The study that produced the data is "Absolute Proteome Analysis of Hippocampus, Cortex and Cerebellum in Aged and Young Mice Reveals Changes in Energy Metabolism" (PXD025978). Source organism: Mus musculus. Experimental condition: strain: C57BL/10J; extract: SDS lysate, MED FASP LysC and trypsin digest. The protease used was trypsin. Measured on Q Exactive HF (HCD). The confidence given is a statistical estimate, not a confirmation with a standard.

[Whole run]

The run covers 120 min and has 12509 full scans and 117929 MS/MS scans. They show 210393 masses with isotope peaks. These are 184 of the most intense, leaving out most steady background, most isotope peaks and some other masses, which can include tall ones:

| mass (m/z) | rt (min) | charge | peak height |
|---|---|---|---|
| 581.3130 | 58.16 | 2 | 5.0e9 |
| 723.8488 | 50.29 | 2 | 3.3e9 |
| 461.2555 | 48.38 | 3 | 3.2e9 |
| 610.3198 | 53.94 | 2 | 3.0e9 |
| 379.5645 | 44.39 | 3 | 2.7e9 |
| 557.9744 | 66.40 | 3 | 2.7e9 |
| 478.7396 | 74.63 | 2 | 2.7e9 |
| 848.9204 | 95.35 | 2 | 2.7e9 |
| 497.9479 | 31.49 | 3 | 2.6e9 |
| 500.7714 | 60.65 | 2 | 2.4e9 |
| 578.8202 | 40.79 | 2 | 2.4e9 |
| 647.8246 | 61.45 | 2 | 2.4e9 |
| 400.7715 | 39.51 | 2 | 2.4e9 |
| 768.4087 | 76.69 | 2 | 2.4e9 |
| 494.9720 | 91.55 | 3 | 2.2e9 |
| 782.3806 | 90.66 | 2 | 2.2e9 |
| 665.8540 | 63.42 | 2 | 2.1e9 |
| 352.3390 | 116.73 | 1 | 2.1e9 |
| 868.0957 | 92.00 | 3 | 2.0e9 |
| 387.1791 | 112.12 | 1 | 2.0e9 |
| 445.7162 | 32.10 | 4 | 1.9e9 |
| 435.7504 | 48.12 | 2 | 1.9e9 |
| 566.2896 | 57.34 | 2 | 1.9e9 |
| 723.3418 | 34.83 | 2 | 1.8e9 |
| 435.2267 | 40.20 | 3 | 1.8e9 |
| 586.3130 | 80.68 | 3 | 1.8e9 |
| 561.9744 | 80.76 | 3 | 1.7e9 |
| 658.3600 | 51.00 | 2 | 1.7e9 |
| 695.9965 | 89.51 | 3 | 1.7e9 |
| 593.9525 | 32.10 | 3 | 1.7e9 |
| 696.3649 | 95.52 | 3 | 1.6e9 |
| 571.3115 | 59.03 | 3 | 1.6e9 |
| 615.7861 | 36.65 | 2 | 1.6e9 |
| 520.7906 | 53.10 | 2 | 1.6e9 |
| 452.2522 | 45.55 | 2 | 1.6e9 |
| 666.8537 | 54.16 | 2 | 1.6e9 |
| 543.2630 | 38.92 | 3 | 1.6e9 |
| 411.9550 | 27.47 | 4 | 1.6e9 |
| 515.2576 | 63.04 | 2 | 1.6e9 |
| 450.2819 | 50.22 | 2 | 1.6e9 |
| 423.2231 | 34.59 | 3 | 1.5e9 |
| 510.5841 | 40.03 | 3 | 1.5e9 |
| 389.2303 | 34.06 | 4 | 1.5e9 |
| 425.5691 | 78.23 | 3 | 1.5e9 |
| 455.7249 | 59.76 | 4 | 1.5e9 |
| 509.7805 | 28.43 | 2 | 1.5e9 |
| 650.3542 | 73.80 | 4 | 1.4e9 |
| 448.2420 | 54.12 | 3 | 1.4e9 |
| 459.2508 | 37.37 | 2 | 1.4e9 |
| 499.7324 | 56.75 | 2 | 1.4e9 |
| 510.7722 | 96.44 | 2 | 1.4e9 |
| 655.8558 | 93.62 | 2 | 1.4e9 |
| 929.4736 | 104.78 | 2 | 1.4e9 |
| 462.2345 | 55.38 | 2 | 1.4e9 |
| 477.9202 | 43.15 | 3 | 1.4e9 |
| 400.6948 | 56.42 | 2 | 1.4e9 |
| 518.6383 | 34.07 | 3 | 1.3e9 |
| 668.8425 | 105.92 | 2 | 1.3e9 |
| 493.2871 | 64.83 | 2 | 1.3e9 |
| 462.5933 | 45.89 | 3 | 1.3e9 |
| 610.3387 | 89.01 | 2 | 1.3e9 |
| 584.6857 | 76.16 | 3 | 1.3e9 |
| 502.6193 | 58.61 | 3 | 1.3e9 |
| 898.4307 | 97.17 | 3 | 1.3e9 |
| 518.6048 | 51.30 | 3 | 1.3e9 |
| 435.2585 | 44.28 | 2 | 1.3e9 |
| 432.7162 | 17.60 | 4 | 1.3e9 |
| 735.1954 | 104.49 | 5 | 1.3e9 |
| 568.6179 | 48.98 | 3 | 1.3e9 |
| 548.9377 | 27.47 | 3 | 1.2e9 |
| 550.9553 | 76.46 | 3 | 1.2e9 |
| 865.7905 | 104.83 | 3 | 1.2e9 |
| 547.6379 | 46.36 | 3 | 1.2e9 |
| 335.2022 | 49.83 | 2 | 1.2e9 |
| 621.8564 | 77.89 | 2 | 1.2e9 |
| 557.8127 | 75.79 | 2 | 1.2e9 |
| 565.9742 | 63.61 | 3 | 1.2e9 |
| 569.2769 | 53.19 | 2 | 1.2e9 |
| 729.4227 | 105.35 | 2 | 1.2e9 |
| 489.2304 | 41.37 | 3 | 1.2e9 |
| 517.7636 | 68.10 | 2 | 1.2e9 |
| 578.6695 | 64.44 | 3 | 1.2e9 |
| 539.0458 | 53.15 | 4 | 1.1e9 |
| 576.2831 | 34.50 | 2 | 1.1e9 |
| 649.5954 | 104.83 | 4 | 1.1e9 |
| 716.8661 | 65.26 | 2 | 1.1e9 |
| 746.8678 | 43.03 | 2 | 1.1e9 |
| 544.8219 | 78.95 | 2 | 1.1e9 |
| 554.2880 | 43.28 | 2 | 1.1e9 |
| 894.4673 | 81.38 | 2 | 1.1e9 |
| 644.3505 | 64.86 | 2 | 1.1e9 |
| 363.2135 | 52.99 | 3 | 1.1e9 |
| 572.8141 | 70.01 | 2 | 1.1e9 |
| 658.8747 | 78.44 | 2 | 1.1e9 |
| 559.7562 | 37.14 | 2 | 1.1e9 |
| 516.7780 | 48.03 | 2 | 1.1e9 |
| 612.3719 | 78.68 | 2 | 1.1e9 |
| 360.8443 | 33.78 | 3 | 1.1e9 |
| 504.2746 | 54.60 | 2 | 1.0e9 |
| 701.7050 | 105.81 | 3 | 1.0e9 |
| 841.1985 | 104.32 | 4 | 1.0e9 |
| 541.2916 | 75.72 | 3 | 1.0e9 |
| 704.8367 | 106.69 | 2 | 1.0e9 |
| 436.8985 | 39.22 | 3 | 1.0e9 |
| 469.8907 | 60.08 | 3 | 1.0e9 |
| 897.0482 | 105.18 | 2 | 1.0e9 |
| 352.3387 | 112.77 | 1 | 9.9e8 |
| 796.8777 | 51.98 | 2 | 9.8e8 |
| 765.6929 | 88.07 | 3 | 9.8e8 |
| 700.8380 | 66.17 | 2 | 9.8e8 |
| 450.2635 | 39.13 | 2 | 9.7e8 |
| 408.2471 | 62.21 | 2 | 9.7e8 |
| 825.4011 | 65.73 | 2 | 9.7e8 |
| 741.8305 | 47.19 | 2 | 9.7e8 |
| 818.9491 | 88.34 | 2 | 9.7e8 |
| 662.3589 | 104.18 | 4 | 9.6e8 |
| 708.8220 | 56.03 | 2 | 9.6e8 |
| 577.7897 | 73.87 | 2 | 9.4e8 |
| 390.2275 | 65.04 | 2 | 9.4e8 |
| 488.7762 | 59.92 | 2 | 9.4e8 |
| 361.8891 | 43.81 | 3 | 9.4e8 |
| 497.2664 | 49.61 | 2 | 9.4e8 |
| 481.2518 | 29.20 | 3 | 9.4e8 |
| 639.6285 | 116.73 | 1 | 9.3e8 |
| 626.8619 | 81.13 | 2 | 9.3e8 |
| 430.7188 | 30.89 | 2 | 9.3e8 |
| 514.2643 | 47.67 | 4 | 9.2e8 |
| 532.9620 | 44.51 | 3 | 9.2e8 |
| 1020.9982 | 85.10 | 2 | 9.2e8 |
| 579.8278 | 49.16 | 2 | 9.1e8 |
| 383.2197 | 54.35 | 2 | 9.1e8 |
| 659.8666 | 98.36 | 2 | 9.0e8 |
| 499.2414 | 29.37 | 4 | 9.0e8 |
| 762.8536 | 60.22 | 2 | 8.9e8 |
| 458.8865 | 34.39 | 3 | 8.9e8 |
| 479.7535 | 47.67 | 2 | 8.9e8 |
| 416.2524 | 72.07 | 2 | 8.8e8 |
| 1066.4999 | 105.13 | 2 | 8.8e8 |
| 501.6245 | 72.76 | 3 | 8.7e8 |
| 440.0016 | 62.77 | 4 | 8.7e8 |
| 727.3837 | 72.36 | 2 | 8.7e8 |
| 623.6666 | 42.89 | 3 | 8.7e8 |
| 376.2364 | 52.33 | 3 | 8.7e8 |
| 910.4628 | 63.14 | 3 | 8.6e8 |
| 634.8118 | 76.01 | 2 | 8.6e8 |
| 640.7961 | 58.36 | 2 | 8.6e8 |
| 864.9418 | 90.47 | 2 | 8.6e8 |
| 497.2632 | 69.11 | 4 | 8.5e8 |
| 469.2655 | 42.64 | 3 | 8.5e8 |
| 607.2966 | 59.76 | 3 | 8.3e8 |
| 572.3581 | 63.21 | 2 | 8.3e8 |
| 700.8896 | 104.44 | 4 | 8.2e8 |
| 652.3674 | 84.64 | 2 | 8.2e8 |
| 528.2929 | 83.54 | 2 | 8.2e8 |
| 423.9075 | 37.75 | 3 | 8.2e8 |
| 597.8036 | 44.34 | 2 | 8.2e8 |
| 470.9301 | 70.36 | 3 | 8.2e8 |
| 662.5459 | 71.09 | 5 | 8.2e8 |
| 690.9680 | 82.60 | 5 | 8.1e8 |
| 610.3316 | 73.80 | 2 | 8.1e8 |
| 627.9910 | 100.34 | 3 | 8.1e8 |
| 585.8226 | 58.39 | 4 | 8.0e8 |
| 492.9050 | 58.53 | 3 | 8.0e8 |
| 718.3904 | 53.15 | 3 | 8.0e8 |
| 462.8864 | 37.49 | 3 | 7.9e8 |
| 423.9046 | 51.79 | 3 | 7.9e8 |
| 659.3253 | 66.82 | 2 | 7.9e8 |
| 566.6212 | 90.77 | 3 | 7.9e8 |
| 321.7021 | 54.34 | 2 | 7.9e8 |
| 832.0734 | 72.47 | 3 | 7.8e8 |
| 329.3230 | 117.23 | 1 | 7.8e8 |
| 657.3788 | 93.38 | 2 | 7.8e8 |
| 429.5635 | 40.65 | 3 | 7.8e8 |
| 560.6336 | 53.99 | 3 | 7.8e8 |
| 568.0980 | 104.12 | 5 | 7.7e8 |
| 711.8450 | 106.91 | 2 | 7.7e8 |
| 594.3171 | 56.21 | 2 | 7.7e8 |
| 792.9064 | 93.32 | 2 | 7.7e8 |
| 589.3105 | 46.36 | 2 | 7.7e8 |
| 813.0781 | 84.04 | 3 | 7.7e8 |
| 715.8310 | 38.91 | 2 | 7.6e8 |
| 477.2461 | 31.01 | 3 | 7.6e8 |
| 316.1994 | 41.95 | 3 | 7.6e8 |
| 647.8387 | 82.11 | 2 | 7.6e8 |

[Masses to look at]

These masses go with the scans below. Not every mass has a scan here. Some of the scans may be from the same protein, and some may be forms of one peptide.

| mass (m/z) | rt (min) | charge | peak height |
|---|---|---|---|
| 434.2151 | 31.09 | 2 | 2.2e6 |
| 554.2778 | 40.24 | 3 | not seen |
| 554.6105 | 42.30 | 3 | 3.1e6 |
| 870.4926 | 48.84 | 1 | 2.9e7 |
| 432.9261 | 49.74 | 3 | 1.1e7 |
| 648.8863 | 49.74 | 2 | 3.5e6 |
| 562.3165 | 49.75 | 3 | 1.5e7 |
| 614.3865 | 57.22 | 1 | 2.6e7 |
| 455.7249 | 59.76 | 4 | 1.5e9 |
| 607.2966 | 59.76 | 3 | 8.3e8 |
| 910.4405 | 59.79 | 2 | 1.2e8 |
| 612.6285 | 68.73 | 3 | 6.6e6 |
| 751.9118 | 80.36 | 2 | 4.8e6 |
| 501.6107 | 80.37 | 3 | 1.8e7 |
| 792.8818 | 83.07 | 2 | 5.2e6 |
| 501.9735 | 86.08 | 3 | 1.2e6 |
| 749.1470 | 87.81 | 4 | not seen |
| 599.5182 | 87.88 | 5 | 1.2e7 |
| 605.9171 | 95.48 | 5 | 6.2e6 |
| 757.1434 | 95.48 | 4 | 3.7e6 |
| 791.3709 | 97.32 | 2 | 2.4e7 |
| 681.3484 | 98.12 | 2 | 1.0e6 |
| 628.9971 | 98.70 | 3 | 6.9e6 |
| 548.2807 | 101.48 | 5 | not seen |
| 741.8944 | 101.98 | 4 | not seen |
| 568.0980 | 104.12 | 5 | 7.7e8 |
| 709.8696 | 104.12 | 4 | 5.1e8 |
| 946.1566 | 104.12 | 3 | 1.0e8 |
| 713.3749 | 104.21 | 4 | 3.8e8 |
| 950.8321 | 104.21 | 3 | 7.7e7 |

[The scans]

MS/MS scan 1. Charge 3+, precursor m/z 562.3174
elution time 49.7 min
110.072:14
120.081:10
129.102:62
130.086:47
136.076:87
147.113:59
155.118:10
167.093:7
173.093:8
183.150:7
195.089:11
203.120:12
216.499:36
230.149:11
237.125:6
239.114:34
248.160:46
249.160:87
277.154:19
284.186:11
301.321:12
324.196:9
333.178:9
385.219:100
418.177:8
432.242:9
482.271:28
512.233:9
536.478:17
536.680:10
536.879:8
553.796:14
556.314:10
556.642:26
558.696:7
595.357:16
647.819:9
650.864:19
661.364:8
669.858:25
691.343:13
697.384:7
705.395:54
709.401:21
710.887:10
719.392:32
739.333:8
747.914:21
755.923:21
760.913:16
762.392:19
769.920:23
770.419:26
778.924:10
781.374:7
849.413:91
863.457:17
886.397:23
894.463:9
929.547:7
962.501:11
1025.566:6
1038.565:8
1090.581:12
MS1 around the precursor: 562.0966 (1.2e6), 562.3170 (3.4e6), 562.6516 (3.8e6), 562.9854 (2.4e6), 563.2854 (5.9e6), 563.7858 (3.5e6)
Suggested sequence: RLDPINLTDRGSVTK (0.99)
Source protein: RNA 3'-terminal phosphate cyclase (RtcA, Q9D7H3)
Matched peaks:
* 147.113 = y_1
* 248.160 = y_2
* 324.196 = y_6++
* 863.457 = y_8
* 1090.581 = y_10
* 650.864 = y_12++
* 385.219 = b_3
* 482.271 = b_4
* 595.357 = b_5
* 709.401 = b_6
* 1038.565 = b_9
* 669.858 = b_12++
* 719.392 = b_13++
* 769.920 = b_14++
* 129.102 = y_1-H2O
* 130.086 = y_1-NH3
* 230.149 = y_2-H2O
* 755.923 = y_14-H2O++
* 710.887 = b_13-NH3++
* 760.913 = b_14-H2O++
* 556.314 = parent-H2O+++
* 556.642 = parent-NH3+++
* 770.419 = b_14++ M+1
Apparently also in the isolation window: YLSAMQVADK/2 at m/z 563.28, with b_2 277.154, y_3 333.178, y_4 432.242, y_6 691.343, y_8 849.413, y_9 962.501

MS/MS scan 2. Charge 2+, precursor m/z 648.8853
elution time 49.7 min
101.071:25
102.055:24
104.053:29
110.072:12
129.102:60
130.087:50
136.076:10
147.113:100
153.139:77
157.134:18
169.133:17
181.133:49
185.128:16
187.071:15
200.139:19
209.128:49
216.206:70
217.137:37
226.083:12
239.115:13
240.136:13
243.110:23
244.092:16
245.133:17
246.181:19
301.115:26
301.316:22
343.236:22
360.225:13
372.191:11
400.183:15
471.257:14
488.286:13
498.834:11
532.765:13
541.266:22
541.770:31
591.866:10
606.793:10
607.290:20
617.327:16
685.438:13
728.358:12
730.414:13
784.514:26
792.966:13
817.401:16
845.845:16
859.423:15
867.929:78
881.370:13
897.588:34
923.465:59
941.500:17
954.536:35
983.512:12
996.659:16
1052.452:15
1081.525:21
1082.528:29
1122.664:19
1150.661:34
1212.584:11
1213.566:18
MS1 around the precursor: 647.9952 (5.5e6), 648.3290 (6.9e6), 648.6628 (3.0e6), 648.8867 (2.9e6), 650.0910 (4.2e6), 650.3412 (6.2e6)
Suggested sequence: GGGEVIVRVSPVK (0.99)
Source protein: RNA 3'-terminal phosphate cyclase (RtcA, Q9D7H3)
Matched peaks:
* 147.113 = y_1
* 246.181 = y_2
* 343.236 = y_3
* 685.438 = y_6
* 784.514 = y_7
* 897.588 = y_8
* 996.659 = y_9
* 498.834 = y_9++
* 591.866 = y_11++
* 301.115 = b_4
* 400.183 = b_5
* 954.536 = b_10
* 1150.661 = b_12
* 129.102 = y_1-H2O
* 130.087 = y_1-NH3
* 372.191 = a_5
* 1122.664 = a_12
* 226.083 = internal-GGE-H2O
* 244.092 = internal-GGE
* 102.055 = Imm-E

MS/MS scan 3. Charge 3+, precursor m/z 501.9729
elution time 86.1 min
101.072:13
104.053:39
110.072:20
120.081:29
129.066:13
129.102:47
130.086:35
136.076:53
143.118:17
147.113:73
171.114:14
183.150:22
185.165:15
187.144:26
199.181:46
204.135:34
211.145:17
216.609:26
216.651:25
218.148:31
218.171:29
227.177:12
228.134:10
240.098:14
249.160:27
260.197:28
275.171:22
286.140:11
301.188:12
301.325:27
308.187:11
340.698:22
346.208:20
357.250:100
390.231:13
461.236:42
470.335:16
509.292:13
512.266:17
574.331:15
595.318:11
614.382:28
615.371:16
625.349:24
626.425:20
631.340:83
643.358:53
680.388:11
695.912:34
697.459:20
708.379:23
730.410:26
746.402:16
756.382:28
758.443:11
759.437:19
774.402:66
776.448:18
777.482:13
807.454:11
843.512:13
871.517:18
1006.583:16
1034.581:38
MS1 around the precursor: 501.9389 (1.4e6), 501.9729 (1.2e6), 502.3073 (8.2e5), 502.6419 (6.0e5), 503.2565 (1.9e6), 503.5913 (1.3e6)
Suggested sequence: IYGRAFVAGVLPLK (0.99)
Source protein: RNA 3'-terminal phosphate cyclase (RtcA, Q9D7H3)
Matched peaks:
* 147.113 = y_1
* 260.197 = y_2
* 357.250 = y_3
* 470.335 = y_4
* 626.425 = y_6
* 697.459 = y_7
* 614.382 = y_12++
* 695.912 = y_13++
* 708.379 = b_6
* 807.454 = b_7
* 1034.581 = b_10
* 574.331 = b_11++
* 129.102 = y_1-H2O
* 130.086 = y_1-NH3
* 249.160 = a_2
* 680.388 = a_6
* 1006.583 = a_10
* 228.134 = internal-VAG
* 120.081 = Imm-F
* 136.076 = Imm-Y
Apparently also in the isolation window: EMRILMVGLDAAGK/3 at m/z 501.94, with y_2 204.135, y_3 275.171, y_4 346.208, y_5 461.236, y_7 631.340, b_5 643.358, y_8 730.410, b_6 774.402

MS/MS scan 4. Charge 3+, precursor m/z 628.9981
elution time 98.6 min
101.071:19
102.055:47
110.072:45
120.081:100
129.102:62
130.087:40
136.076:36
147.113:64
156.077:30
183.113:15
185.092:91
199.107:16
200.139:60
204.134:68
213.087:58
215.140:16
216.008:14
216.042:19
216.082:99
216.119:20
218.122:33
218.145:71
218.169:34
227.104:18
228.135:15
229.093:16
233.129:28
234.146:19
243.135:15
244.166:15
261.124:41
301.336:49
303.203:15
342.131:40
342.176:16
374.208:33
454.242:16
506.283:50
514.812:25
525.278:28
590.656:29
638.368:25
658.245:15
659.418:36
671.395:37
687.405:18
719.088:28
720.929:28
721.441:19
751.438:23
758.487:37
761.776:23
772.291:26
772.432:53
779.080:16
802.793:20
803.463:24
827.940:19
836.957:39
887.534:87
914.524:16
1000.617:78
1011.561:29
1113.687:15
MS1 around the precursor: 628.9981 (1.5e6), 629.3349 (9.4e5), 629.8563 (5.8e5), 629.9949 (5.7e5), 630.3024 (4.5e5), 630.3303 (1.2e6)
Suggested sequence: DPECVNNLLEVSRIVGK (0.99)
Source protein: Lysosomal protective protein (Ctsa, P16675)
Matched peaks:
* 147.113 = y_1
* 204.134 = y_2
* 303.203 = y_3
* 659.418 = y_6
* 758.487 = y_7
* 887.534 = y_8
* 1000.617 = y_9
* 1113.687 = y_10
* 671.395 = y_12++
* 720.929 = y_13++
* 772.432 = y_14++
* 836.957 = y_15++
* 590.656 = y_16+++
* 213.087 = b_2
* 342.131 = b_3
* 658.245 = b_6
* 772.291 = b_7
* 129.102 = y_1-H2O
* 130.087 = y_1-NH3
* 827.940 = y_15-H2O++
* 185.092 = a_2
* 342.176 = internal-NNL
* 102.055 = Imm-E

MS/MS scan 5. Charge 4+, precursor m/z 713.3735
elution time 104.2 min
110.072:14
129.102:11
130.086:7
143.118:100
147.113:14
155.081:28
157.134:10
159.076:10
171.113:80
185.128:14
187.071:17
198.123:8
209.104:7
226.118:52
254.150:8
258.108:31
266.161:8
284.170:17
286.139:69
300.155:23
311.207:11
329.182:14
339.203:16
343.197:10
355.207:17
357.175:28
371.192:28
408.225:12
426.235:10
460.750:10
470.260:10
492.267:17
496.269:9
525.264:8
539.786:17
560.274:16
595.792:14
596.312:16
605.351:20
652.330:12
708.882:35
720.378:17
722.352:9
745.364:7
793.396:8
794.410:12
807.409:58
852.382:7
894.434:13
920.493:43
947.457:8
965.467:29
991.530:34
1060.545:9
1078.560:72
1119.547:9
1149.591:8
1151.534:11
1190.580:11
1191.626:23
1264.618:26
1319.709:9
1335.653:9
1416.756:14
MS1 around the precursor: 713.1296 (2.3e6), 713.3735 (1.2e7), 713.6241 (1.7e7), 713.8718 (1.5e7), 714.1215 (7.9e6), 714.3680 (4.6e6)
Suggested sequence: IADALASAAGHLDDLPGALSALSDLHAHK (0.99)
Source protein: a variant or close relative of Hemoglobin subunit alpha (Hba, P01942)
Matched peaks:
* 147.113 = y_1
* 284.170 = y_2
* 355.207 = y_3
* 492.267 = y_4
* 605.351 = y_5
* 720.378 = y_6
* 807.409 = y_7
* 920.493 = y_8
* 460.750 = y_8++
* 991.530 = y_9
* 496.269 = y_9++
* 1078.560 = y_10
* 539.786 = y_10++
* 1319.709 = y_13
* 1416.756 = y_14
* 708.882 = y_14++
* 185.128 = b_2
* 300.155 = b_3
* 371.192 = b_4
* 129.102 = y_1-H2O
* 130.086 = y_1-NH3
* 266.161 = y_2-H2O
* 1060.545 = y_10-H2O
* 157.134 = a_2
* 343.197 = a_4
* 155.081 = internal-PG
* 159.076 = internal-AS
* 187.071 = internal-AD
* 209.104 = internal-HA
* 226.118 = internal-PGA
* 258.108 = internal-ADA
* 329.182 = internal-GALS
* 339.203 = internal-LPGA
* 426.235 = internal-PGALS
* 110.072 = Imm-H

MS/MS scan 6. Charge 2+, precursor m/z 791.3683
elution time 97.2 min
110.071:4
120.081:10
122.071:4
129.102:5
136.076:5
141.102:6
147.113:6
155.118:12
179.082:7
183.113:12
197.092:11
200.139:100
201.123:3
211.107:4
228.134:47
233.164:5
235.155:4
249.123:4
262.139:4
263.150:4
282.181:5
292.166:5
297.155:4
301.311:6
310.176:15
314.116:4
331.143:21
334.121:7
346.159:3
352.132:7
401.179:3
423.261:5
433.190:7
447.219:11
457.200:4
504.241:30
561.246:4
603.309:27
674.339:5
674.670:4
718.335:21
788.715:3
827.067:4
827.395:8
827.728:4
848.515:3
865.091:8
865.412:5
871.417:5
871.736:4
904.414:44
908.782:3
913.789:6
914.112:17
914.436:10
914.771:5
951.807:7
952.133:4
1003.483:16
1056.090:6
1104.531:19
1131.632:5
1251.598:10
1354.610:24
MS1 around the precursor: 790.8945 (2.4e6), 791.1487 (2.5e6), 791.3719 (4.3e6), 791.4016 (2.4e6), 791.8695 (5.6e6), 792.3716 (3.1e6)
Suggested sequence: NICFTVWDVGGQDK (0.99)
Source protein: ADP-ribosylation factor 5 (Arf5, P84084) (or a close relative)
Matched peaks:
* 147.113 = y_1
* 262.139 = y_2
* 447.219 = y_4
* 504.241 = y_5
* 603.309 = y_6
* 718.335 = y_7
* 904.414 = y_8
* 1003.483 = y_9
* 1104.531 = y_10
* 1251.598 = y_11
* 1354.610 = y_12
* 228.134 = b_2
* 331.143 = b_3
* 129.102 = y_1-H2O
* 211.107 = b_2-NH3
* 314.116 = b_3-NH3
* 561.246 = b_5-H2O
* 200.139 = a_2
* 183.113 = internal-TV-H2O
* 201.123 = internal-TV
* 249.123 = internal-FT
* 334.121 = internal-CFT-H2O
* 352.132 = internal-CFT
* 401.179 = internal-VWD
* 120.081 = Imm-F

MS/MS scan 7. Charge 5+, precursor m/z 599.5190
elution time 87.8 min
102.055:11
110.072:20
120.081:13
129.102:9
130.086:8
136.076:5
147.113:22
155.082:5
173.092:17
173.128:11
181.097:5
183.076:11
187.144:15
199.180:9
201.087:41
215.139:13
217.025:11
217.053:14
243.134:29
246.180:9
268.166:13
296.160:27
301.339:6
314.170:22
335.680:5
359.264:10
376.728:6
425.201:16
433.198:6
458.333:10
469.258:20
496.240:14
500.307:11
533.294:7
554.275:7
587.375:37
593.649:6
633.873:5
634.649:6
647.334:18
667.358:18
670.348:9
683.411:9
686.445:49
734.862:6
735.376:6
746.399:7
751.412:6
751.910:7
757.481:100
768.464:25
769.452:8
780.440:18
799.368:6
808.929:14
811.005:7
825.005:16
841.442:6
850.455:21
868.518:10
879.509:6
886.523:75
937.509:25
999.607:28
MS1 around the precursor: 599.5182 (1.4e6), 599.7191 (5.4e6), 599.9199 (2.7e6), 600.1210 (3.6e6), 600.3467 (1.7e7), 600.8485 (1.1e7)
Suggested sequence: LLSHCLLVTLASHHPADFTPAVHASLDK (0.90)
Source protein: Hemoglobin subunit alpha (Hba, P01942) (or a close relative)
Matched peaks:
* 147.113 = y_1
* 533.294 = y_5
* 670.348 = y_6
* 335.680 = y_6++
* 937.509 = y_9
* 469.258 = y_9++
* 554.275 = b_5
* 667.358 = b_6
* 780.440 = b_7
* 879.509 = b_8
* 129.102 = y_1-H2O
* 130.086 = y_1-NH3
* 751.412 = y_7-H2O
* 199.180 = a_2
* 110.072 = Imm-H
* 120.081 = Imm-F
Apparently also in the isolation window: EALEAVEVLVK/2 at m/z 600.35, with b_2 201.087, y_2 246.180, b_3 314.170, y_3 359.264, y_4 458.333, y_5 587.375, y_6 686.445, y_7 757.481, y_8 886.523, y_9 999.607

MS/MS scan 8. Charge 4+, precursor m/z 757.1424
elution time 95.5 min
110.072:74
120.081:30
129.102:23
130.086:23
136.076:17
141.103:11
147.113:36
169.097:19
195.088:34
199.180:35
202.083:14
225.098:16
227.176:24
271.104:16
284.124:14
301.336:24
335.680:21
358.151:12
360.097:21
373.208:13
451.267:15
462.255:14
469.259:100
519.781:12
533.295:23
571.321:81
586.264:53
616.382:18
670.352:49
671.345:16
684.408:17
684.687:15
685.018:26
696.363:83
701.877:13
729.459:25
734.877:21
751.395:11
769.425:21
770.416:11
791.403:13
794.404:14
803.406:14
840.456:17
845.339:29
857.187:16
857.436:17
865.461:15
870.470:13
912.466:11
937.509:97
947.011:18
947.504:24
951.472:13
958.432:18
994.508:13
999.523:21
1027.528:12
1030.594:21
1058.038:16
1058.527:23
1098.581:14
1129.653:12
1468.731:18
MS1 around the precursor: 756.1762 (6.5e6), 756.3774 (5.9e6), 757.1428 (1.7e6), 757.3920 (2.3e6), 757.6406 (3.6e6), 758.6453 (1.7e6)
Relative to scan 7, the neutral mass is about 31.98 Da heavier. Shared peaks include scan 7's y_1, y_5, y_6, y_6++, y_9 and y_9++. Moved by the same mass: scan 7's b_5 to 586.264.
Suggested sequence: LLSHC(+31.99)LLVTLASHHPADFTPAVHASLDK (0.90)
Source protein: Hemoglobin subunit alpha (Hba, P01942) (or a close relative)
Matched peaks:
* 147.113 = y_1
* 462.255 = y_4
* 533.295 = y_5
* 670.352 = y_6
* 335.680 = y_6++
* 769.425 = y_7
* 840.456 = y_8
* 937.509 = y_9
* 469.259 = y_9++
* 519.781 = y_10++
* 1468.731 = y_14
* 734.877 = y_14++
* 803.406 = y_15++
* 1058.038 = y_20++
* 227.176 = b_2
* 451.267 = b_4
* 586.264 = b_5
* 994.508 = b_18++
* 129.102 = y_1-H2O
* 130.086 = y_1-NH3
* 794.404 = y_15-H2O++
* 701.877 = b_13-H2O++
* 770.416 = b_14-H2O++
* 199.180 = a_2
* 141.103 = internal-PA-CO
* 169.097 = internal-PA
* 225.098 = internal-SH
* 284.124 = internal-PAD
* 360.097 = internal-SHC(+31.99)
* 373.208 = internal-TLAS
* 110.072 = Imm-H
* 120.081 = Imm-F

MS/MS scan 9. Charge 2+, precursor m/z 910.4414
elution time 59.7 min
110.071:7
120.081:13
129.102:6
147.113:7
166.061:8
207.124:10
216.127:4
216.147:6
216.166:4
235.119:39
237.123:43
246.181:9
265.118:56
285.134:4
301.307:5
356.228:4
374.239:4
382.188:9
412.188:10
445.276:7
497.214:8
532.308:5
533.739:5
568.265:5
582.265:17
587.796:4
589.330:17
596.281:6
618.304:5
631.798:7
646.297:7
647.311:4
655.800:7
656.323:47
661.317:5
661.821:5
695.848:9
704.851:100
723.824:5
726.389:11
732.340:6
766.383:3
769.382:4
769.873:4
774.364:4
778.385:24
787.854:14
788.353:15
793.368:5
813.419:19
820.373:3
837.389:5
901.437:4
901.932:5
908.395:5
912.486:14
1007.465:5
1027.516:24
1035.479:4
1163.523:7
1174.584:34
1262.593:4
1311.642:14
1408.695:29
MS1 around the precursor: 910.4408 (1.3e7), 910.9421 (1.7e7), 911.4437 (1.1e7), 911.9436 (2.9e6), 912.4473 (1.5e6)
Suggested sequence: TYFPHFDVSHGSAQVK (0.99)
Source protein: Hemoglobin subunit alpha (Hba, P01942) (or a close relative)
Matched peaks:
* 147.113 = y_1
* 246.181 = y_2
* 374.239 = y_3
* 445.276 = y_4
* 532.308 = y_5
* 589.330 = y_6
* 726.389 = y_7
* 813.419 = y_8
* 912.486 = y_9
* 1027.516 = y_10
* 1174.584 = y_11
* 587.796 = y_11++
* 1311.642 = y_12
* 656.323 = y_12++
* 1408.695 = y_13
* 704.851 = y_13++
* 778.385 = y_14++
* 265.118 = b_2
* 412.188 = b_3
* 646.297 = b_5
* 793.368 = b_6
* 908.395 = b_7
* 1007.465 = b_8
* 723.824 = b_13++
* 787.854 = b_14++
* 837.389 = b_15++
* 129.102 = y_1-H2O
* 356.228 = y_3-H2O
* 695.848 = y_13-H2O++
* 769.382 = y_14-H2O++
* 769.873 = y_14-NH3++
* 237.123 = a_2
* 618.304 = a_5
* 901.437 = parent-H2O++
* 901.932 = parent-NH3++
* 207.124 = internal-PH-CO
* 235.119 = internal-PH
* 285.134 = internal-HF
* 382.188 = internal-FPH
* 497.214 = internal-PHFD
* 596.281 = internal-PHFDV
* 110.071 = Imm-H
* 120.081 = Imm-F
* 788.353 = b_14++ M+1

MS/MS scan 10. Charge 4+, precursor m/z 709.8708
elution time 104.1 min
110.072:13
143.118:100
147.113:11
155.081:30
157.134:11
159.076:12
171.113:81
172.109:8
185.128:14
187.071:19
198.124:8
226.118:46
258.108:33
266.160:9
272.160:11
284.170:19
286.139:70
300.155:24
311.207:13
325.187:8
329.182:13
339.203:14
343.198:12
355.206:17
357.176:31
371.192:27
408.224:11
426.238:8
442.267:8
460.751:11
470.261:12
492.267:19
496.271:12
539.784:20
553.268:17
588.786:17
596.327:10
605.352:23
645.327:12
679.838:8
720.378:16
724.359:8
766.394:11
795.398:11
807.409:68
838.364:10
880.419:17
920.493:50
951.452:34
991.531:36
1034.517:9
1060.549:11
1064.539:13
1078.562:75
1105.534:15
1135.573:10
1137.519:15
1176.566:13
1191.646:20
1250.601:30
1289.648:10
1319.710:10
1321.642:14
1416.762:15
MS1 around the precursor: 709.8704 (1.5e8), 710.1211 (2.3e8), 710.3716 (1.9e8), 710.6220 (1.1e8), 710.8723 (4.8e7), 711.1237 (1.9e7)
Suggested sequence: VADALASAAGHLDDLPGALSALSDLHAHK (0.99)
Source protein: Hemoglobin subunit alpha (Hba, P01942) (or a close relative)
Matched peaks:
* 147.113 = y_1
* 284.170 = y_2
* 355.206 = y_3
* 492.267 = y_4
* 605.352 = y_5
* 720.378 = y_6
* 807.409 = y_7
* 920.493 = y_8
* 460.751 = y_8++
* 991.531 = y_9
* 496.271 = y_9++
* 1078.562 = y_10
* 539.784 = y_10++
* 1191.646 = y_11
* 596.327 = y_11++
* 1319.710 = y_13
* 1416.762 = y_14
* 171.113 = b_2
* 286.139 = b_3
* 357.176 = b_4
* 470.261 = b_5
* 266.160 = y_2-H2O
* 1060.549 = y_10-H2O
* 143.118 = a_2
* 329.182 = a_4
* 442.267 = a_5
* 155.081 = internal-PG
* 157.134 = internal-AL-CO
* 159.076 = internal-AS
* 185.128 = internal-AL
* 187.071 = internal-AD
* 226.118 = internal-PGA
* 258.108 = internal-ADA
* 272.160 = internal-LAS
* 300.155 = internal-DAL
* 339.203 = internal-LPGA
* 343.198 = internal-ALAS
* 371.192 = internal-ADAL
* 426.238 = internal-PGALS
* 110.072 = Imm-H

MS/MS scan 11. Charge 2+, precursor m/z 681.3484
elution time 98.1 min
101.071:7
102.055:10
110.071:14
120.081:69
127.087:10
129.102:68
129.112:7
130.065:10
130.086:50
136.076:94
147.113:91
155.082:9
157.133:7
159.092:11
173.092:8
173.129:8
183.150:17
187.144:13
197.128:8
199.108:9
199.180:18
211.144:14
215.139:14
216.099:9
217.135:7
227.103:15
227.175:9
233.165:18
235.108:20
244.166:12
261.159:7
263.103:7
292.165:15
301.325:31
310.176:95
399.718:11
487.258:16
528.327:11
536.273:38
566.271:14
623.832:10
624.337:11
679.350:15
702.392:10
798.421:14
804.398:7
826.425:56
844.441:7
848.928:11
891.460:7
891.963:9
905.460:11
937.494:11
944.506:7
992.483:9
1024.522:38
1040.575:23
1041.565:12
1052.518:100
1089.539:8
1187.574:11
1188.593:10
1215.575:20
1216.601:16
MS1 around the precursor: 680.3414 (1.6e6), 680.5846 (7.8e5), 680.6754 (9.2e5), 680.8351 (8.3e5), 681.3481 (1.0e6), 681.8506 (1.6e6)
Suggested sequence: DFFRLFPEYK (0.99)
Source protein: Lysosomal protective protein (Ctsa, P16675)
Matched peaks:
* 147.113 = y_1
* 310.176 = y_2
* 536.273 = y_4
* 623.832 = y_9++
* 263.103 = b_2
* 566.271 = b_4
* 679.350 = b_5
* 826.425 = b_6
* 1052.518 = b_8
* 1215.575 = b_9
* 129.102 = y_1-H2O
* 130.086 = y_1-NH3
* 292.165 = y_2-H2O
* 905.460 = b_7-H2O
* 235.108 = a_2
* 1024.522 = a_8
* 199.108 = internal-PE-CO
* 227.103 = internal-PE
* 233.165 = internal-LF-CO
* 261.159 = internal-LF
* 487.258 = internal-LFPE
* 102.055 = Imm-E
* 120.081 = Imm-F
* 129.112 = Imm-R
* 136.076 = Imm-Y
* 624.337 = y_9++ M+1

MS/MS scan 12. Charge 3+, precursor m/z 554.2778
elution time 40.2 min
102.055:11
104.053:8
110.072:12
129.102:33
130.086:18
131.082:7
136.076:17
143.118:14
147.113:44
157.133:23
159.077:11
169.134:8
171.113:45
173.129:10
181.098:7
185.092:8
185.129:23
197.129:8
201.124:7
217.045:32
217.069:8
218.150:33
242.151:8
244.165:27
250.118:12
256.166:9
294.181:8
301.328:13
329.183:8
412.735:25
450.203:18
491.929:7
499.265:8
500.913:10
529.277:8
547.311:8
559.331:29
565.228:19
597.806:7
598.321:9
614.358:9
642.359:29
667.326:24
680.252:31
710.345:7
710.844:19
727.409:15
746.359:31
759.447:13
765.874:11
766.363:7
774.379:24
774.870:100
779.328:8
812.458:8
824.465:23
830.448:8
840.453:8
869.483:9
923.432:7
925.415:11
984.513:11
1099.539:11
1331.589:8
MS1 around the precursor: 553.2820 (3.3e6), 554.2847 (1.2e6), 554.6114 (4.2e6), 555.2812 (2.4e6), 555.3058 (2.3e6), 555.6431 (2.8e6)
Suggested sequence: LGASPRTVTVNDCEAK (0.90)
Source protein: Sodium- and chloride-dependent GABA transporter 3 (Slc6a11, P31650)
Matched peaks:
* 147.113 = y_1
* 218.150 = y_2
* 450.203 = y_4
* 565.228 = y_5
* 710.345 = y_13++
* 774.379 = y_15++
* 171.113 = b_2
* 242.151 = b_3
* 329.183 = b_4
* 129.102 = y_1-H2O
* 130.086 = y_1-NH3
* 201.124 = y_2-NH3
* 597.806 = b_12-NH3++
* 143.118 = a_2
* 102.055 = Imm-E

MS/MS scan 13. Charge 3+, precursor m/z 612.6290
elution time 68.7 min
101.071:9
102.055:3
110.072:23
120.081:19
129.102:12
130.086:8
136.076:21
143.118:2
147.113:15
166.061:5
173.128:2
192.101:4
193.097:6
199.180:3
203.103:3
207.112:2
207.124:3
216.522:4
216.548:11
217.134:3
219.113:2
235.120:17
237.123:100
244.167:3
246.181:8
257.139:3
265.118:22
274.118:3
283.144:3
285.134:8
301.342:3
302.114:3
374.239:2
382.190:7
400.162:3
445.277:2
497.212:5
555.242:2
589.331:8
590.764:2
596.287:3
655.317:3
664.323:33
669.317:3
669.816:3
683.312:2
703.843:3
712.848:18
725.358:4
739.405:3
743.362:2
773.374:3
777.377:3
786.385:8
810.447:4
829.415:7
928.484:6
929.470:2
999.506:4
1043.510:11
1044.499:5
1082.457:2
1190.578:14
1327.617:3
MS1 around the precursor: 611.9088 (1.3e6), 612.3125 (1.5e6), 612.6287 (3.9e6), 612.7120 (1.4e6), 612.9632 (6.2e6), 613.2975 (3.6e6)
Against scan 9, this peptide measures about 16.00 Da heavier. Recurring here: scan 9's b_2, y_1, y_2, y_3, y_4 and y_6. Shifted by that mass, divided by the ion's charge: scan 9's y_8 to 829.415, y_9 to 928.484, y_10 to 1043.510, y_11 to 1190.578, y_12++ to 664.323.
Suggested sequence: TYFPHFDVSH(+15.99)GSAQVK (0.75)
Source protein: Hemoglobin subunit alpha (Hba, P01942) (or a close relative), if the peptide is right
Matched peaks:
* 147.113 = y_1
* 246.181 = y_2
* 374.239 = y_3
* 445.277 = y_4
* 589.331 = y_6
* 829.415 = y_8
* 928.484 = y_9
* 1043.510 = y_10
* 1190.578 = y_11
* 664.323 = y_12++
* 712.848 = y_13++
* 786.385 = y_14++
* 265.118 = b_2
* 129.102 = y_1-H2O
* 130.086 = y_1-NH3
* 725.358 = y_7-NH3
* 655.317 = y_12-H2O++
* 703.843 = y_13-H2O++
* 777.377 = y_14-H2O++
* 237.123 = a_2
* 207.124 = internal-PH-CO
* 235.120 = internal-PH
* 257.139 = internal-HF-CO
* 285.134 = internal-HF
* 382.190 = internal-FPH
* 400.162 = internal-HFD
* 497.212 = internal-PHFD
* 683.312 = internal-PHFDVS
* 101.071 = Imm-Q
* 110.072 = Imm-H
* 120.081 = Imm-F
* 136.076 = Imm-Y

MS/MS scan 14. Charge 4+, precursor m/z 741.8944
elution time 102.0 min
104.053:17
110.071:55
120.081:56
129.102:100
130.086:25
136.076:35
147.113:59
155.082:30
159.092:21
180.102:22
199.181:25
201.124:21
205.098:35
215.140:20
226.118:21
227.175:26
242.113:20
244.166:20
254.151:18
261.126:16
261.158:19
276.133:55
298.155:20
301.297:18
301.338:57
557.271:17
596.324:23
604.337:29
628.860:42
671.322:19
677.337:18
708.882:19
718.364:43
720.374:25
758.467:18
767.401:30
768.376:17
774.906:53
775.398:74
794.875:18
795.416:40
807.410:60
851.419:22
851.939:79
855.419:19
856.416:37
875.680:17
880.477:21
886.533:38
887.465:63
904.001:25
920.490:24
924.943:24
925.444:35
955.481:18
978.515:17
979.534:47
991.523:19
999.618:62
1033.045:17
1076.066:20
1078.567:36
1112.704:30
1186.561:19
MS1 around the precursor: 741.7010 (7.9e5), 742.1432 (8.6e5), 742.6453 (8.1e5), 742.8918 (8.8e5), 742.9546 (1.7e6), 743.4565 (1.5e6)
Relative to scan 10, this peptide measures about 128.09 Da heavier. Recurring here: that scan's y_1, y_6, y_7, y_8, y_9, y_10 and y_11++.
Suggested sequence: KVADALASAAGHLDDLPGALSALSDLHAHK (0.90)
Source protein: Hemoglobin subunit alpha (Hba, P01942) (or a close relative)
Matched peaks:
* 147.113 = y_1
* 720.374 = y_6
* 807.410 = y_7
* 920.490 = y_8
* 991.523 = y_9
* 1078.567 = y_10
* 596.324 = y_11++
* 708.882 = y_14++
* 718.364 = b_15++
* 774.906 = b_16++
* 851.939 = b_18++
* 887.465 = b_19++
* 129.102 = y_1-H2O
* 130.086 = y_1-NH3
* 880.477 = b_10-H2O
* 978.515 = b_21-H2O++
* 226.118 = internal-PGA
* 110.071 = Imm-H

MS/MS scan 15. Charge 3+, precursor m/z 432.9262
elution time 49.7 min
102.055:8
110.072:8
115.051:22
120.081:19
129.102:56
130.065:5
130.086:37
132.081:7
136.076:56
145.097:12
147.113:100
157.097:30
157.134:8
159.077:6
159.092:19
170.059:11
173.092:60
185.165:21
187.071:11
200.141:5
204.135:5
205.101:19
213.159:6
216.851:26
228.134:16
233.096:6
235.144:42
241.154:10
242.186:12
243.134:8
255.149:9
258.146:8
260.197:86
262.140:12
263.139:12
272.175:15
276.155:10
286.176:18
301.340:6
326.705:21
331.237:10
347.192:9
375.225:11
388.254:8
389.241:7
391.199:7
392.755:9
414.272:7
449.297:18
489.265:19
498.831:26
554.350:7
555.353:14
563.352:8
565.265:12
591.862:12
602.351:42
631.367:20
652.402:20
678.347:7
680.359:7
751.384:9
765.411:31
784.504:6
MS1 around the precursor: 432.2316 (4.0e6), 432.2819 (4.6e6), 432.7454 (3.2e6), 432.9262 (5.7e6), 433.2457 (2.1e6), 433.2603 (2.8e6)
Same neutral mass as scan 2, at another charge and at about the same time. Recurring here: that scan's y_1, y_7, y_9++ and y_11++.
Suggested sequence: GGGEVIVRVSPVK (0.99)
Source protein: RNA 3'-terminal phosphate cyclase (RtcA, Q9D7H3)
Matched peaks:
* 147.113 = y_1
* 784.504 = y_7
* 392.755 = y_7++
* 449.297 = y_8++
* 498.831 = y_9++
* 563.352 = y_10++
* 591.862 = y_11++
* 115.051 = b_2
* 129.102 = y_1-H2O
* 130.086 = y_1-NH3
* 554.350 = y_10-H2O++
* 102.055 = Imm-E

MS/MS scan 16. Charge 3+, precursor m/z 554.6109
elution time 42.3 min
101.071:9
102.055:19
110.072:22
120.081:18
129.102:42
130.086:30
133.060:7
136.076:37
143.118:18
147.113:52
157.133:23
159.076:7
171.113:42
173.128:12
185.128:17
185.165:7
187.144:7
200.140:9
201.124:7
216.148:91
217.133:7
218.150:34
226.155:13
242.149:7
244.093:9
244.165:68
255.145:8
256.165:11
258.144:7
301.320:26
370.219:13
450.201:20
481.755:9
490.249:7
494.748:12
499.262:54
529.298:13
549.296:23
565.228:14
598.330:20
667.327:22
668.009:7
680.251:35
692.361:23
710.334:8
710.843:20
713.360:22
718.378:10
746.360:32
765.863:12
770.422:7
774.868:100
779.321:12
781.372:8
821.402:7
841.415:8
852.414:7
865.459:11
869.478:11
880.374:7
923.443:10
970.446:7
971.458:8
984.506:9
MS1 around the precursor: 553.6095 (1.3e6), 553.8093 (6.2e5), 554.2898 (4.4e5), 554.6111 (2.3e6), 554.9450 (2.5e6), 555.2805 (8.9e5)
Compared with scan 12, this peptide measures about 1.00 Da heavier. Recurring here: scan 12's b_2, b_3, y_1, y_2, y_4 and y_5. Moved by the same mass, divided by the ion's charge: that scan's y_13++ to 710.843, y_15++ to 774.868.
Suggested sequence: LGASPRTVTVN(+0.98)DCEAK (0.99)
Source protein: Sodium- and chloride-dependent GABA transporter 3 (Slc6a11, P31650)
Matched peaks:
* 147.113 = y_1
* 218.150 = y_2
* 450.201 = y_4
* 565.228 = y_5
* 680.251 = y_6
* 779.321 = y_7
* 880.374 = y_8
* 667.327 = y_12++
* 710.843 = y_13++
* 746.360 = y_14++
* 774.868 = y_15++
* 171.113 = b_2
* 242.149 = b_3
* 549.296 = b_11++
* 129.102 = y_1-H2O
* 130.086 = y_1-NH3
* 200.140 = y_2-H2O
* 201.124 = y_2-NH3
* 765.863 = y_15-H2O++
* 143.118 = a_2
* 102.055 = Imm-E

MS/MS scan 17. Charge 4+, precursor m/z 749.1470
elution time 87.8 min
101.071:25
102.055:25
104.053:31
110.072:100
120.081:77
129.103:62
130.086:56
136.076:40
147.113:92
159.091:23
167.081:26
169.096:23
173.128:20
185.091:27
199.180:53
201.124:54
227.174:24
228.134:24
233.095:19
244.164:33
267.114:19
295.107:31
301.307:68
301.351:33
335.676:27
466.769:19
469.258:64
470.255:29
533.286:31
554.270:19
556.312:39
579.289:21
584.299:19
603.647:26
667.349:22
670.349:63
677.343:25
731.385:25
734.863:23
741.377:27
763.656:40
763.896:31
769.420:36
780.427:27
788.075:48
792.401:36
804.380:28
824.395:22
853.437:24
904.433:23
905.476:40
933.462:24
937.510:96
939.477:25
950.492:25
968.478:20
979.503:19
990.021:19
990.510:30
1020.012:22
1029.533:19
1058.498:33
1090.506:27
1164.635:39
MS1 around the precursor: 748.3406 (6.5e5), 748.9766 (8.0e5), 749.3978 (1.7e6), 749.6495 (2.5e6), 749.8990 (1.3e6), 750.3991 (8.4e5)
The same neutral mass as scan 7, in a different charge state and at about the same time. Recurring here: scan 7's b_6, b_7, y_1, y_5, y_6, y_6++, y_9 and y_9++.
Suggested sequence: LLSHCLLVTLASHHPADFTPAVHASLDK (0.90)
Source protein: Hemoglobin subunit alpha (Hba, P01942) (or a close relative)
Matched peaks:
* 147.113 = y_1
* 533.286 = y_5
* 670.349 = y_6
* 335.676 = y_6++
* 769.420 = y_7
* 937.510 = y_9
* 469.258 = y_9++
* 734.863 = y_14++
* 227.174 = b_2
* 554.270 = b_5
* 667.349 = b_6
* 780.427 = b_7
* 603.647 = b_17+++
* 129.103 = y_1-H2O
* 130.086 = y_1-NH3
* 584.299 = y_11-H2O++
* 677.343 = y_13-H2O++
* 1020.012 = b_19-H2O++
* 199.180 = a_2
* 110.072 = Imm-H
* 120.081 = Imm-F

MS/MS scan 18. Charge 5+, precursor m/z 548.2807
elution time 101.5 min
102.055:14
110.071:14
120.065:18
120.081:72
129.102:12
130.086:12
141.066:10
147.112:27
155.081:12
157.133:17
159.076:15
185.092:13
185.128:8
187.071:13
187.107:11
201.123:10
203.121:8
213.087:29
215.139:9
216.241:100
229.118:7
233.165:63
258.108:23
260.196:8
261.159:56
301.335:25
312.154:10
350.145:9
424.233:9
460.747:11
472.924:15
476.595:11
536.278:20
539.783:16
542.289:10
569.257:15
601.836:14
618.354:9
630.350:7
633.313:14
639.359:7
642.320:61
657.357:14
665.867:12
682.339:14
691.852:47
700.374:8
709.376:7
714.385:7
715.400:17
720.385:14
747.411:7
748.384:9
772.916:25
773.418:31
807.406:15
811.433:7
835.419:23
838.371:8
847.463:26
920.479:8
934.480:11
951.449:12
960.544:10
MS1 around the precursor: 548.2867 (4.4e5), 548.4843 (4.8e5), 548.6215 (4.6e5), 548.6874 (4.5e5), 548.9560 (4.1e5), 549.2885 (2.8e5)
Against scan 10, this peptide measures about 99.09 Da lighter. Shared peaks include scan 10's y_1, y_6, y_7, y_8++ and y_10++.
Suggested sequence: ADALASAAGHLDDLPGALSALSDLHAHK (0.90)
Source protein: Hemoglobin subunit alpha (Hba, P01942) (or a close relative)
Matched peaks:
* 147.112 = y_1
* 720.385 = y_6
* 807.406 = y_7
* 460.747 = y_8++
* 539.783 = y_10++
* 472.924 = y_14+++
* 187.071 = b_2
* 258.108 = b_3
* 129.102 = y_1-H2O
* 130.086 = y_1-NH3
* 700.374 = y_14-NH3++
* 159.076 = a_2
* 110.071 = Imm-H

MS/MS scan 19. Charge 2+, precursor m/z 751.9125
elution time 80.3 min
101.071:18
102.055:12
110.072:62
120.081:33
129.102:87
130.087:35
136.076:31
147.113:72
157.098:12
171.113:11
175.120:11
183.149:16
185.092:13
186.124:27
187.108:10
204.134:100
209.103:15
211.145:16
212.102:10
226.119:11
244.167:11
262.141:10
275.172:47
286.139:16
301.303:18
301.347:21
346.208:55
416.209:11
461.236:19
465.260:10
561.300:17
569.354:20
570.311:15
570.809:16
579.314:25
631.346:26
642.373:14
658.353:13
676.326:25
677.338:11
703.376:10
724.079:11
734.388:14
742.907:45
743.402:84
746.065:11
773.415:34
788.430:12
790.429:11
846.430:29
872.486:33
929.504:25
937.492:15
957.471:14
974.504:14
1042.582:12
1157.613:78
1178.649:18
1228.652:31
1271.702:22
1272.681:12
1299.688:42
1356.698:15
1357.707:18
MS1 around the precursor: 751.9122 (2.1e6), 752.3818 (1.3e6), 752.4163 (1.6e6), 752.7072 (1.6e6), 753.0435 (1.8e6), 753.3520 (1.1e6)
Suggested sequence: QMRILMVGLDAAGK (0.99)
Source protein: ADP-ribosylation factor 5 (Arf5, P84084) (or a close relative)
Matched peaks:
* 147.113 = y_1
* 204.134 = y_2
* 275.172 = y_3
* 346.208 = y_4
* 461.236 = y_5
* 631.346 = y_7
* 416.209 = b_3
* 642.373 = b_5
* 773.415 = b_6
* 872.486 = b_7
* 929.504 = b_8
* 465.260 = b_8++
* 1042.582 = b_9
* 1157.613 = b_10
* 579.314 = b_10++
* 1228.652 = b_11
* 1299.688 = b_12
* 1356.698 = b_13
* 129.102 = y_1-H2O
* 130.087 = y_1-NH3
* 186.124 = y_2-H2O
* 187.108 = y_2-NH3
* 570.311 = b_10-H2O++
* 101.071 = a_1
* 1271.702 = a_12
* 742.907 = parent-H2O++
* 743.402 = parent-NH3++
* 157.098 = internal-VG
* 171.113 = internal-GL
* 286.139 = internal-GLD
* 570.809 = b_10-H2O++ M+1
* 1357.707 = b_13 M+1
Apparently also in the isolation window: IRWLPQQNAAHFLLSTNDK/3 at m/z 751.40, with y_2 262.141, b_4 569.354, y_7 790.429, y_8 937.492, b_10 1178.649

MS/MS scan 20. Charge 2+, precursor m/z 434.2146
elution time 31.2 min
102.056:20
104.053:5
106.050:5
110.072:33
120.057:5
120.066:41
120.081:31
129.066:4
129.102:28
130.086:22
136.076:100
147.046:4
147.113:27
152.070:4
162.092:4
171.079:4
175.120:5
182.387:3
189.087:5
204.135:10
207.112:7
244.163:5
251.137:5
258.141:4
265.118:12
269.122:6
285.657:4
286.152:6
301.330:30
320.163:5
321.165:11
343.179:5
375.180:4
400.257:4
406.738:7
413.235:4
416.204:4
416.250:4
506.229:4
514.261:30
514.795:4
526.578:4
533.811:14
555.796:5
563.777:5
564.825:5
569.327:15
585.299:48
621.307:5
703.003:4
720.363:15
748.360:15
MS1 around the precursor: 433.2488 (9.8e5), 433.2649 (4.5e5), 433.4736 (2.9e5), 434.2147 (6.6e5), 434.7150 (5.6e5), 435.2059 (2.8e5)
Suggested sequence: unknown

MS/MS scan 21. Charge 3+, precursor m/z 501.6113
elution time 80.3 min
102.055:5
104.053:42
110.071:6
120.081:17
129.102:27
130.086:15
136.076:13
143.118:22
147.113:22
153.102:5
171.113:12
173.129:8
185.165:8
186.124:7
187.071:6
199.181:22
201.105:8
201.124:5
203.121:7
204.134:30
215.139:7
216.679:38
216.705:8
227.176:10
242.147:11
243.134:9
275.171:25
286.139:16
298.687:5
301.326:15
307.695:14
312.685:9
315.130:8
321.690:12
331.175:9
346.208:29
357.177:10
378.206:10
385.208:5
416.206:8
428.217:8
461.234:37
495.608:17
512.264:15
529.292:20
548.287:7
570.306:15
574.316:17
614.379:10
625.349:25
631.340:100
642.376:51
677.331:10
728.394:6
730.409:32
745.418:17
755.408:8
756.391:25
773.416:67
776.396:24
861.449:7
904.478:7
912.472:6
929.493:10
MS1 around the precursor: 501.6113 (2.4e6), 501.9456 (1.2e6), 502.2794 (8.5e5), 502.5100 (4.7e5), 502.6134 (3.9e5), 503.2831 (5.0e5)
The same neutral mass as scan 19, in a different charge state and at about the same time. Shared peaks include scan 19's b_5, b_6, y_1, y_2, y_3, y_4, y_5 and y_7.
Suggested sequence: QMRILMVGLDAAGK (0.99)
Source protein: ADP-ribosylation factor 5 (Arf5, P84084) (or a close relative)
Matched peaks:
* 147.113 = y_1
* 204.134 = y_2
* 275.171 = y_3
* 346.208 = y_4
* 461.234 = y_5
* 574.316 = y_6
* 631.340 = y_7
* 730.409 = y_8
* 861.449 = y_9
* 416.206 = b_3
* 529.292 = b_4
* 642.376 = b_5
* 321.690 = b_5++
* 773.416 = b_6
* 129.102 = y_1-H2O
* 130.086 = y_1-NH3
* 186.124 = y_2-H2O
* 512.264 = b_4-NH3
* 625.349 = b_5-NH3
* 312.685 = b_5-H2O++
* 755.408 = b_6-H2O
* 756.391 = b_6-NH3
* 378.206 = b_6-H2O++
* 912.472 = b_8-NH3
* 570.306 = b_10-H2O++
* 614.379 = a_5
* 745.418 = a_6
* 495.608 = parent-H2O+++
* 143.118 = internal-GL-CO
* 171.113 = internal-GL
* 187.071 = internal-DA
* 199.181 = internal-IL-CO
* 227.176 = internal-IL
* 286.139 = internal-GLD
* 315.130 = internal-DAAG
* 357.177 = internal-GLDA
* 385.208 = internal-VGLD
* 104.053 = Imm-M

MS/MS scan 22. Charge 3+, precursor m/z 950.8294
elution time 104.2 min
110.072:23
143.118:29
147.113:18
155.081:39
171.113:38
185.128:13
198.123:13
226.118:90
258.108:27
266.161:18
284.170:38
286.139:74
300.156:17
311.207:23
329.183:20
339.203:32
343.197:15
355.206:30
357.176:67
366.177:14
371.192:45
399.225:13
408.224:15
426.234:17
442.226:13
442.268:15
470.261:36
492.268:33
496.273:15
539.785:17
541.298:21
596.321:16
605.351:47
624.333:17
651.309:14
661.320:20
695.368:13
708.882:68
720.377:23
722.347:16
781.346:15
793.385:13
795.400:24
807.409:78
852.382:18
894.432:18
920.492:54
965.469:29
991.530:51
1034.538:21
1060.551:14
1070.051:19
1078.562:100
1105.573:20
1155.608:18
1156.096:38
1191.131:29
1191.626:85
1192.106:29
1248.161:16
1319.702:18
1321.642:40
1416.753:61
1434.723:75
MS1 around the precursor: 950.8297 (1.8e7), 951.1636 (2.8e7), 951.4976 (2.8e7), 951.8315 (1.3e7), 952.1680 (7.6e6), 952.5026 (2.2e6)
The same neutral mass as scan 5, in a different charge state and at about the same time. Recurring here: scan 5's y_8, y_9, y_9++, y_10, y_10++, y_13, y_14 and y_14++.
Suggested sequence: IADALASAAGHLDDLPGALSALSDLHAHK (0.99)
Source protein: a variant or close relative of Hemoglobin subunit alpha (Hba, P01942)
Matched peaks:
* 147.113 = y_1
* 284.170 = y_2
* 355.206 = y_3
* 492.268 = y_4
* 605.351 = y_5
* 720.377 = y_6
* 807.409 = y_7
* 920.492 = y_8
* 991.530 = y_9
* 496.273 = y_9++
* 1078.562 = y_10
* 539.785 = y_10++
* 596.321 = y_11++
* 1319.702 = y_13
* 1416.753 = y_14
* 708.882 = y_14++
* 185.128 = b_2
* 300.156 = b_3
* 371.192 = b_4
* 1321.642 = b_14
* 661.320 = b_14++
* 1434.723 = b_15
* 266.161 = y_2-H2O
* 1060.551 = y_10-H2O
* 624.333 = b_7-H2O
* 695.368 = b_8-H2O
* 343.197 = a_4
* 155.081 = internal-PG
* 226.118 = internal-PGA
* 258.108 = internal-ADA
* 329.183 = internal-GALS
* 339.203 = internal-LPGA
* 366.177 = internal-HLD
* 426.234 = internal-PGALS
* 110.072 = Imm-H

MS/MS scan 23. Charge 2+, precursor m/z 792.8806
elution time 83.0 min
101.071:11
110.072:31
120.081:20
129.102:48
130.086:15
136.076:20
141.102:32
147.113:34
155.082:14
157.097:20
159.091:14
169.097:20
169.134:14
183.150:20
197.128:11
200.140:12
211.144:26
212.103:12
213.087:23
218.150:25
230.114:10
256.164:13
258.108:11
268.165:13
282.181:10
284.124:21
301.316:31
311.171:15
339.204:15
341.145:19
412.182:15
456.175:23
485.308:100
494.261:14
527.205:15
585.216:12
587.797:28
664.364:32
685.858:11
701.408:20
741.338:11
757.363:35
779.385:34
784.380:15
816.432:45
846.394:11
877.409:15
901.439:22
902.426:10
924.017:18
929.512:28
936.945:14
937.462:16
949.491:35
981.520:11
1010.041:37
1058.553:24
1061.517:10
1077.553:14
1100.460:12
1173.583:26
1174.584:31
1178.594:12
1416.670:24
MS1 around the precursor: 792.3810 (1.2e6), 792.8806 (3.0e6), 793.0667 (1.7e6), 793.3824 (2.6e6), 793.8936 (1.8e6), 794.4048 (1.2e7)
Suggested sequence: APDQDEIDCLPGLAK (0.99)
Source protein: Lysosomal protective protein (Ctsa, P16675)
Matched peaks:
* 147.113 = y_1
* 218.150 = y_2
* 485.308 = y_5
* 701.408 = y_7
* 816.432 = y_8
* 929.512 = y_9
* 1058.553 = y_10
* 1173.583 = y_11
* 1416.670 = y_13
* 757.363 = y_14++
* 169.097 = b_2
* 284.124 = b_3
* 412.182 = b_4
* 527.205 = b_5
* 1100.460 = b_10
* 129.102 = y_1-H2O
* 130.086 = y_1-NH3
* 200.140 = y_2-H2O
* 141.102 = a_2
* 268.165 = internal-LPG
* 339.204 = internal-PGLA
* 341.145 = internal-PDQ
* 456.175 = internal-PDQD
* 585.216 = internal-PDQDE
* 101.071 = Imm-Q
* 1174.584 = y_11 M+1

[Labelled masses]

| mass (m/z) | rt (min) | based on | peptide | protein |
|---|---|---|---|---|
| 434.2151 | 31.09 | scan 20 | unknown | - |
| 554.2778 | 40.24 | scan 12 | LGASPRTVTVNDCEAK | Slc6a11 |
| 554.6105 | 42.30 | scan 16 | LGASPRTVTVN(+0.98)DCEAK | Slc6a11 |
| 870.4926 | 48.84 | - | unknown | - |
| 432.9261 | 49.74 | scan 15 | GGGEVIVRVSPVK | RtcA |
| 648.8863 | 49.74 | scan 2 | GGGEVIVRVSPVK | RtcA |
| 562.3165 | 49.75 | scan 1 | RLDPINLTDRGSVTK | RtcA |
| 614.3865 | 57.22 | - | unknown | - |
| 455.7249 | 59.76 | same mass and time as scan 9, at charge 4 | TYFPHFDVSHGSAQVK | Hba (or a close relative) |
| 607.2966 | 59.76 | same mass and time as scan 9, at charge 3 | TYFPHFDVSHGSAQVK | Hba (or a close relative) |
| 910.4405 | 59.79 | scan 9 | TYFPHFDVSHGSAQVK | Hba (or a close relative) |
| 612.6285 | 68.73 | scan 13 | TYFPHFDVSH(+15.99)GSAQVK (uncertain) | Hba (or a close relative), if the peptide is right |
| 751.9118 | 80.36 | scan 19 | QMRILMVGLDAAGK | Arf5 (or a close relative) |
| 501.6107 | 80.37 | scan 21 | QMRILMVGLDAAGK | Arf5 (or a close relative) |
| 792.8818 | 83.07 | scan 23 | APDQDEIDCLPGLAK | Ctsa |
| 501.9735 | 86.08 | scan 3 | IYGRAFVAGVLPLK | RtcA |
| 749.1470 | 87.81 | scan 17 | LLSHCLLVTLASHHPADFTPAVHASLDK | Hba (or a close relative) |
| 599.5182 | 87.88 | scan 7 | LLSHCLLVTLASHHPADFTPAVHASLDK | Hba (or a close relative) |
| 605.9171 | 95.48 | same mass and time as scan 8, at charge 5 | LLSHC(+31.99)LLVTLASHHPADFTPAVHASLDK | Hba (or a close relative) |
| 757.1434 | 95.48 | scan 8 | LLSHC(+31.99)LLVTLASHHPADFTPAVHASLDK | Hba (or a close relative) |
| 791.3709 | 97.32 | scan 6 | NICFTVWDVGGQDK | Arf5 (or a close relative) |
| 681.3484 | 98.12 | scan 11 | DFFRLFPEYK | Ctsa |
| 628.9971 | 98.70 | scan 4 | DPECVNNLLEVSRIVGK | Ctsa |
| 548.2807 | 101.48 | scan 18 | ADALASAAGHLDDLPGALSALSDLHAHK | Hba (or a close relative) |
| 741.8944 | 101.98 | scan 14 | KVADALASAAGHLDDLPGALSALSDLHAHK | Hba (or a close relative) |
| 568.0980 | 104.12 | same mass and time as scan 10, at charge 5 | VADALASAAGHLDDLPGALSALSDLHAHK | Hba (or a close relative) |
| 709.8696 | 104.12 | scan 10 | VADALASAAGHLDDLPGALSALSDLHAHK | Hba (or a close relative) |
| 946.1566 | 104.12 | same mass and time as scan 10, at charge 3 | VADALASAAGHLDDLPGALSALSDLHAHK | Hba (or a close relative) |
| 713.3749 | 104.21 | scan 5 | IADALASAAGHLDDLPGALSALSDLHAHK | a variant or close relative of Hba |
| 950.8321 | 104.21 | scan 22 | IADALASAAGHLDDLPGALSALSDLHAHK | a variant or close relative of Hba |

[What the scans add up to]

- Scans 1, 2, 3 and 15: 3 peptides of RNA 3'-terminal phosphate cyclase (RtcA, Q9D7H3). These scans cover residues 164-205 of its 366 residues.
- Scans 4, 11 and 23: 3 peptides of Lysosomal protective protein (Ctsa, P16675). These scans cover residues 24-38, 154-163 and 248-264 of its 474 residues.
- Scans 5, 7, 8, 9, 10, 14, 17, 18 and 22: 6 peptides of Hemoglobin subunit alpha (Hba, P01942) or of its close relatives. Scan 13 may belong here too.
- Scans 6, 19 and 21: 2 peptides of ADP-ribosylation factor 5 (Arf5, P84084). These scans cover residues 17-30 and 60-73 of its 180 residues. Each could also come from a close relative.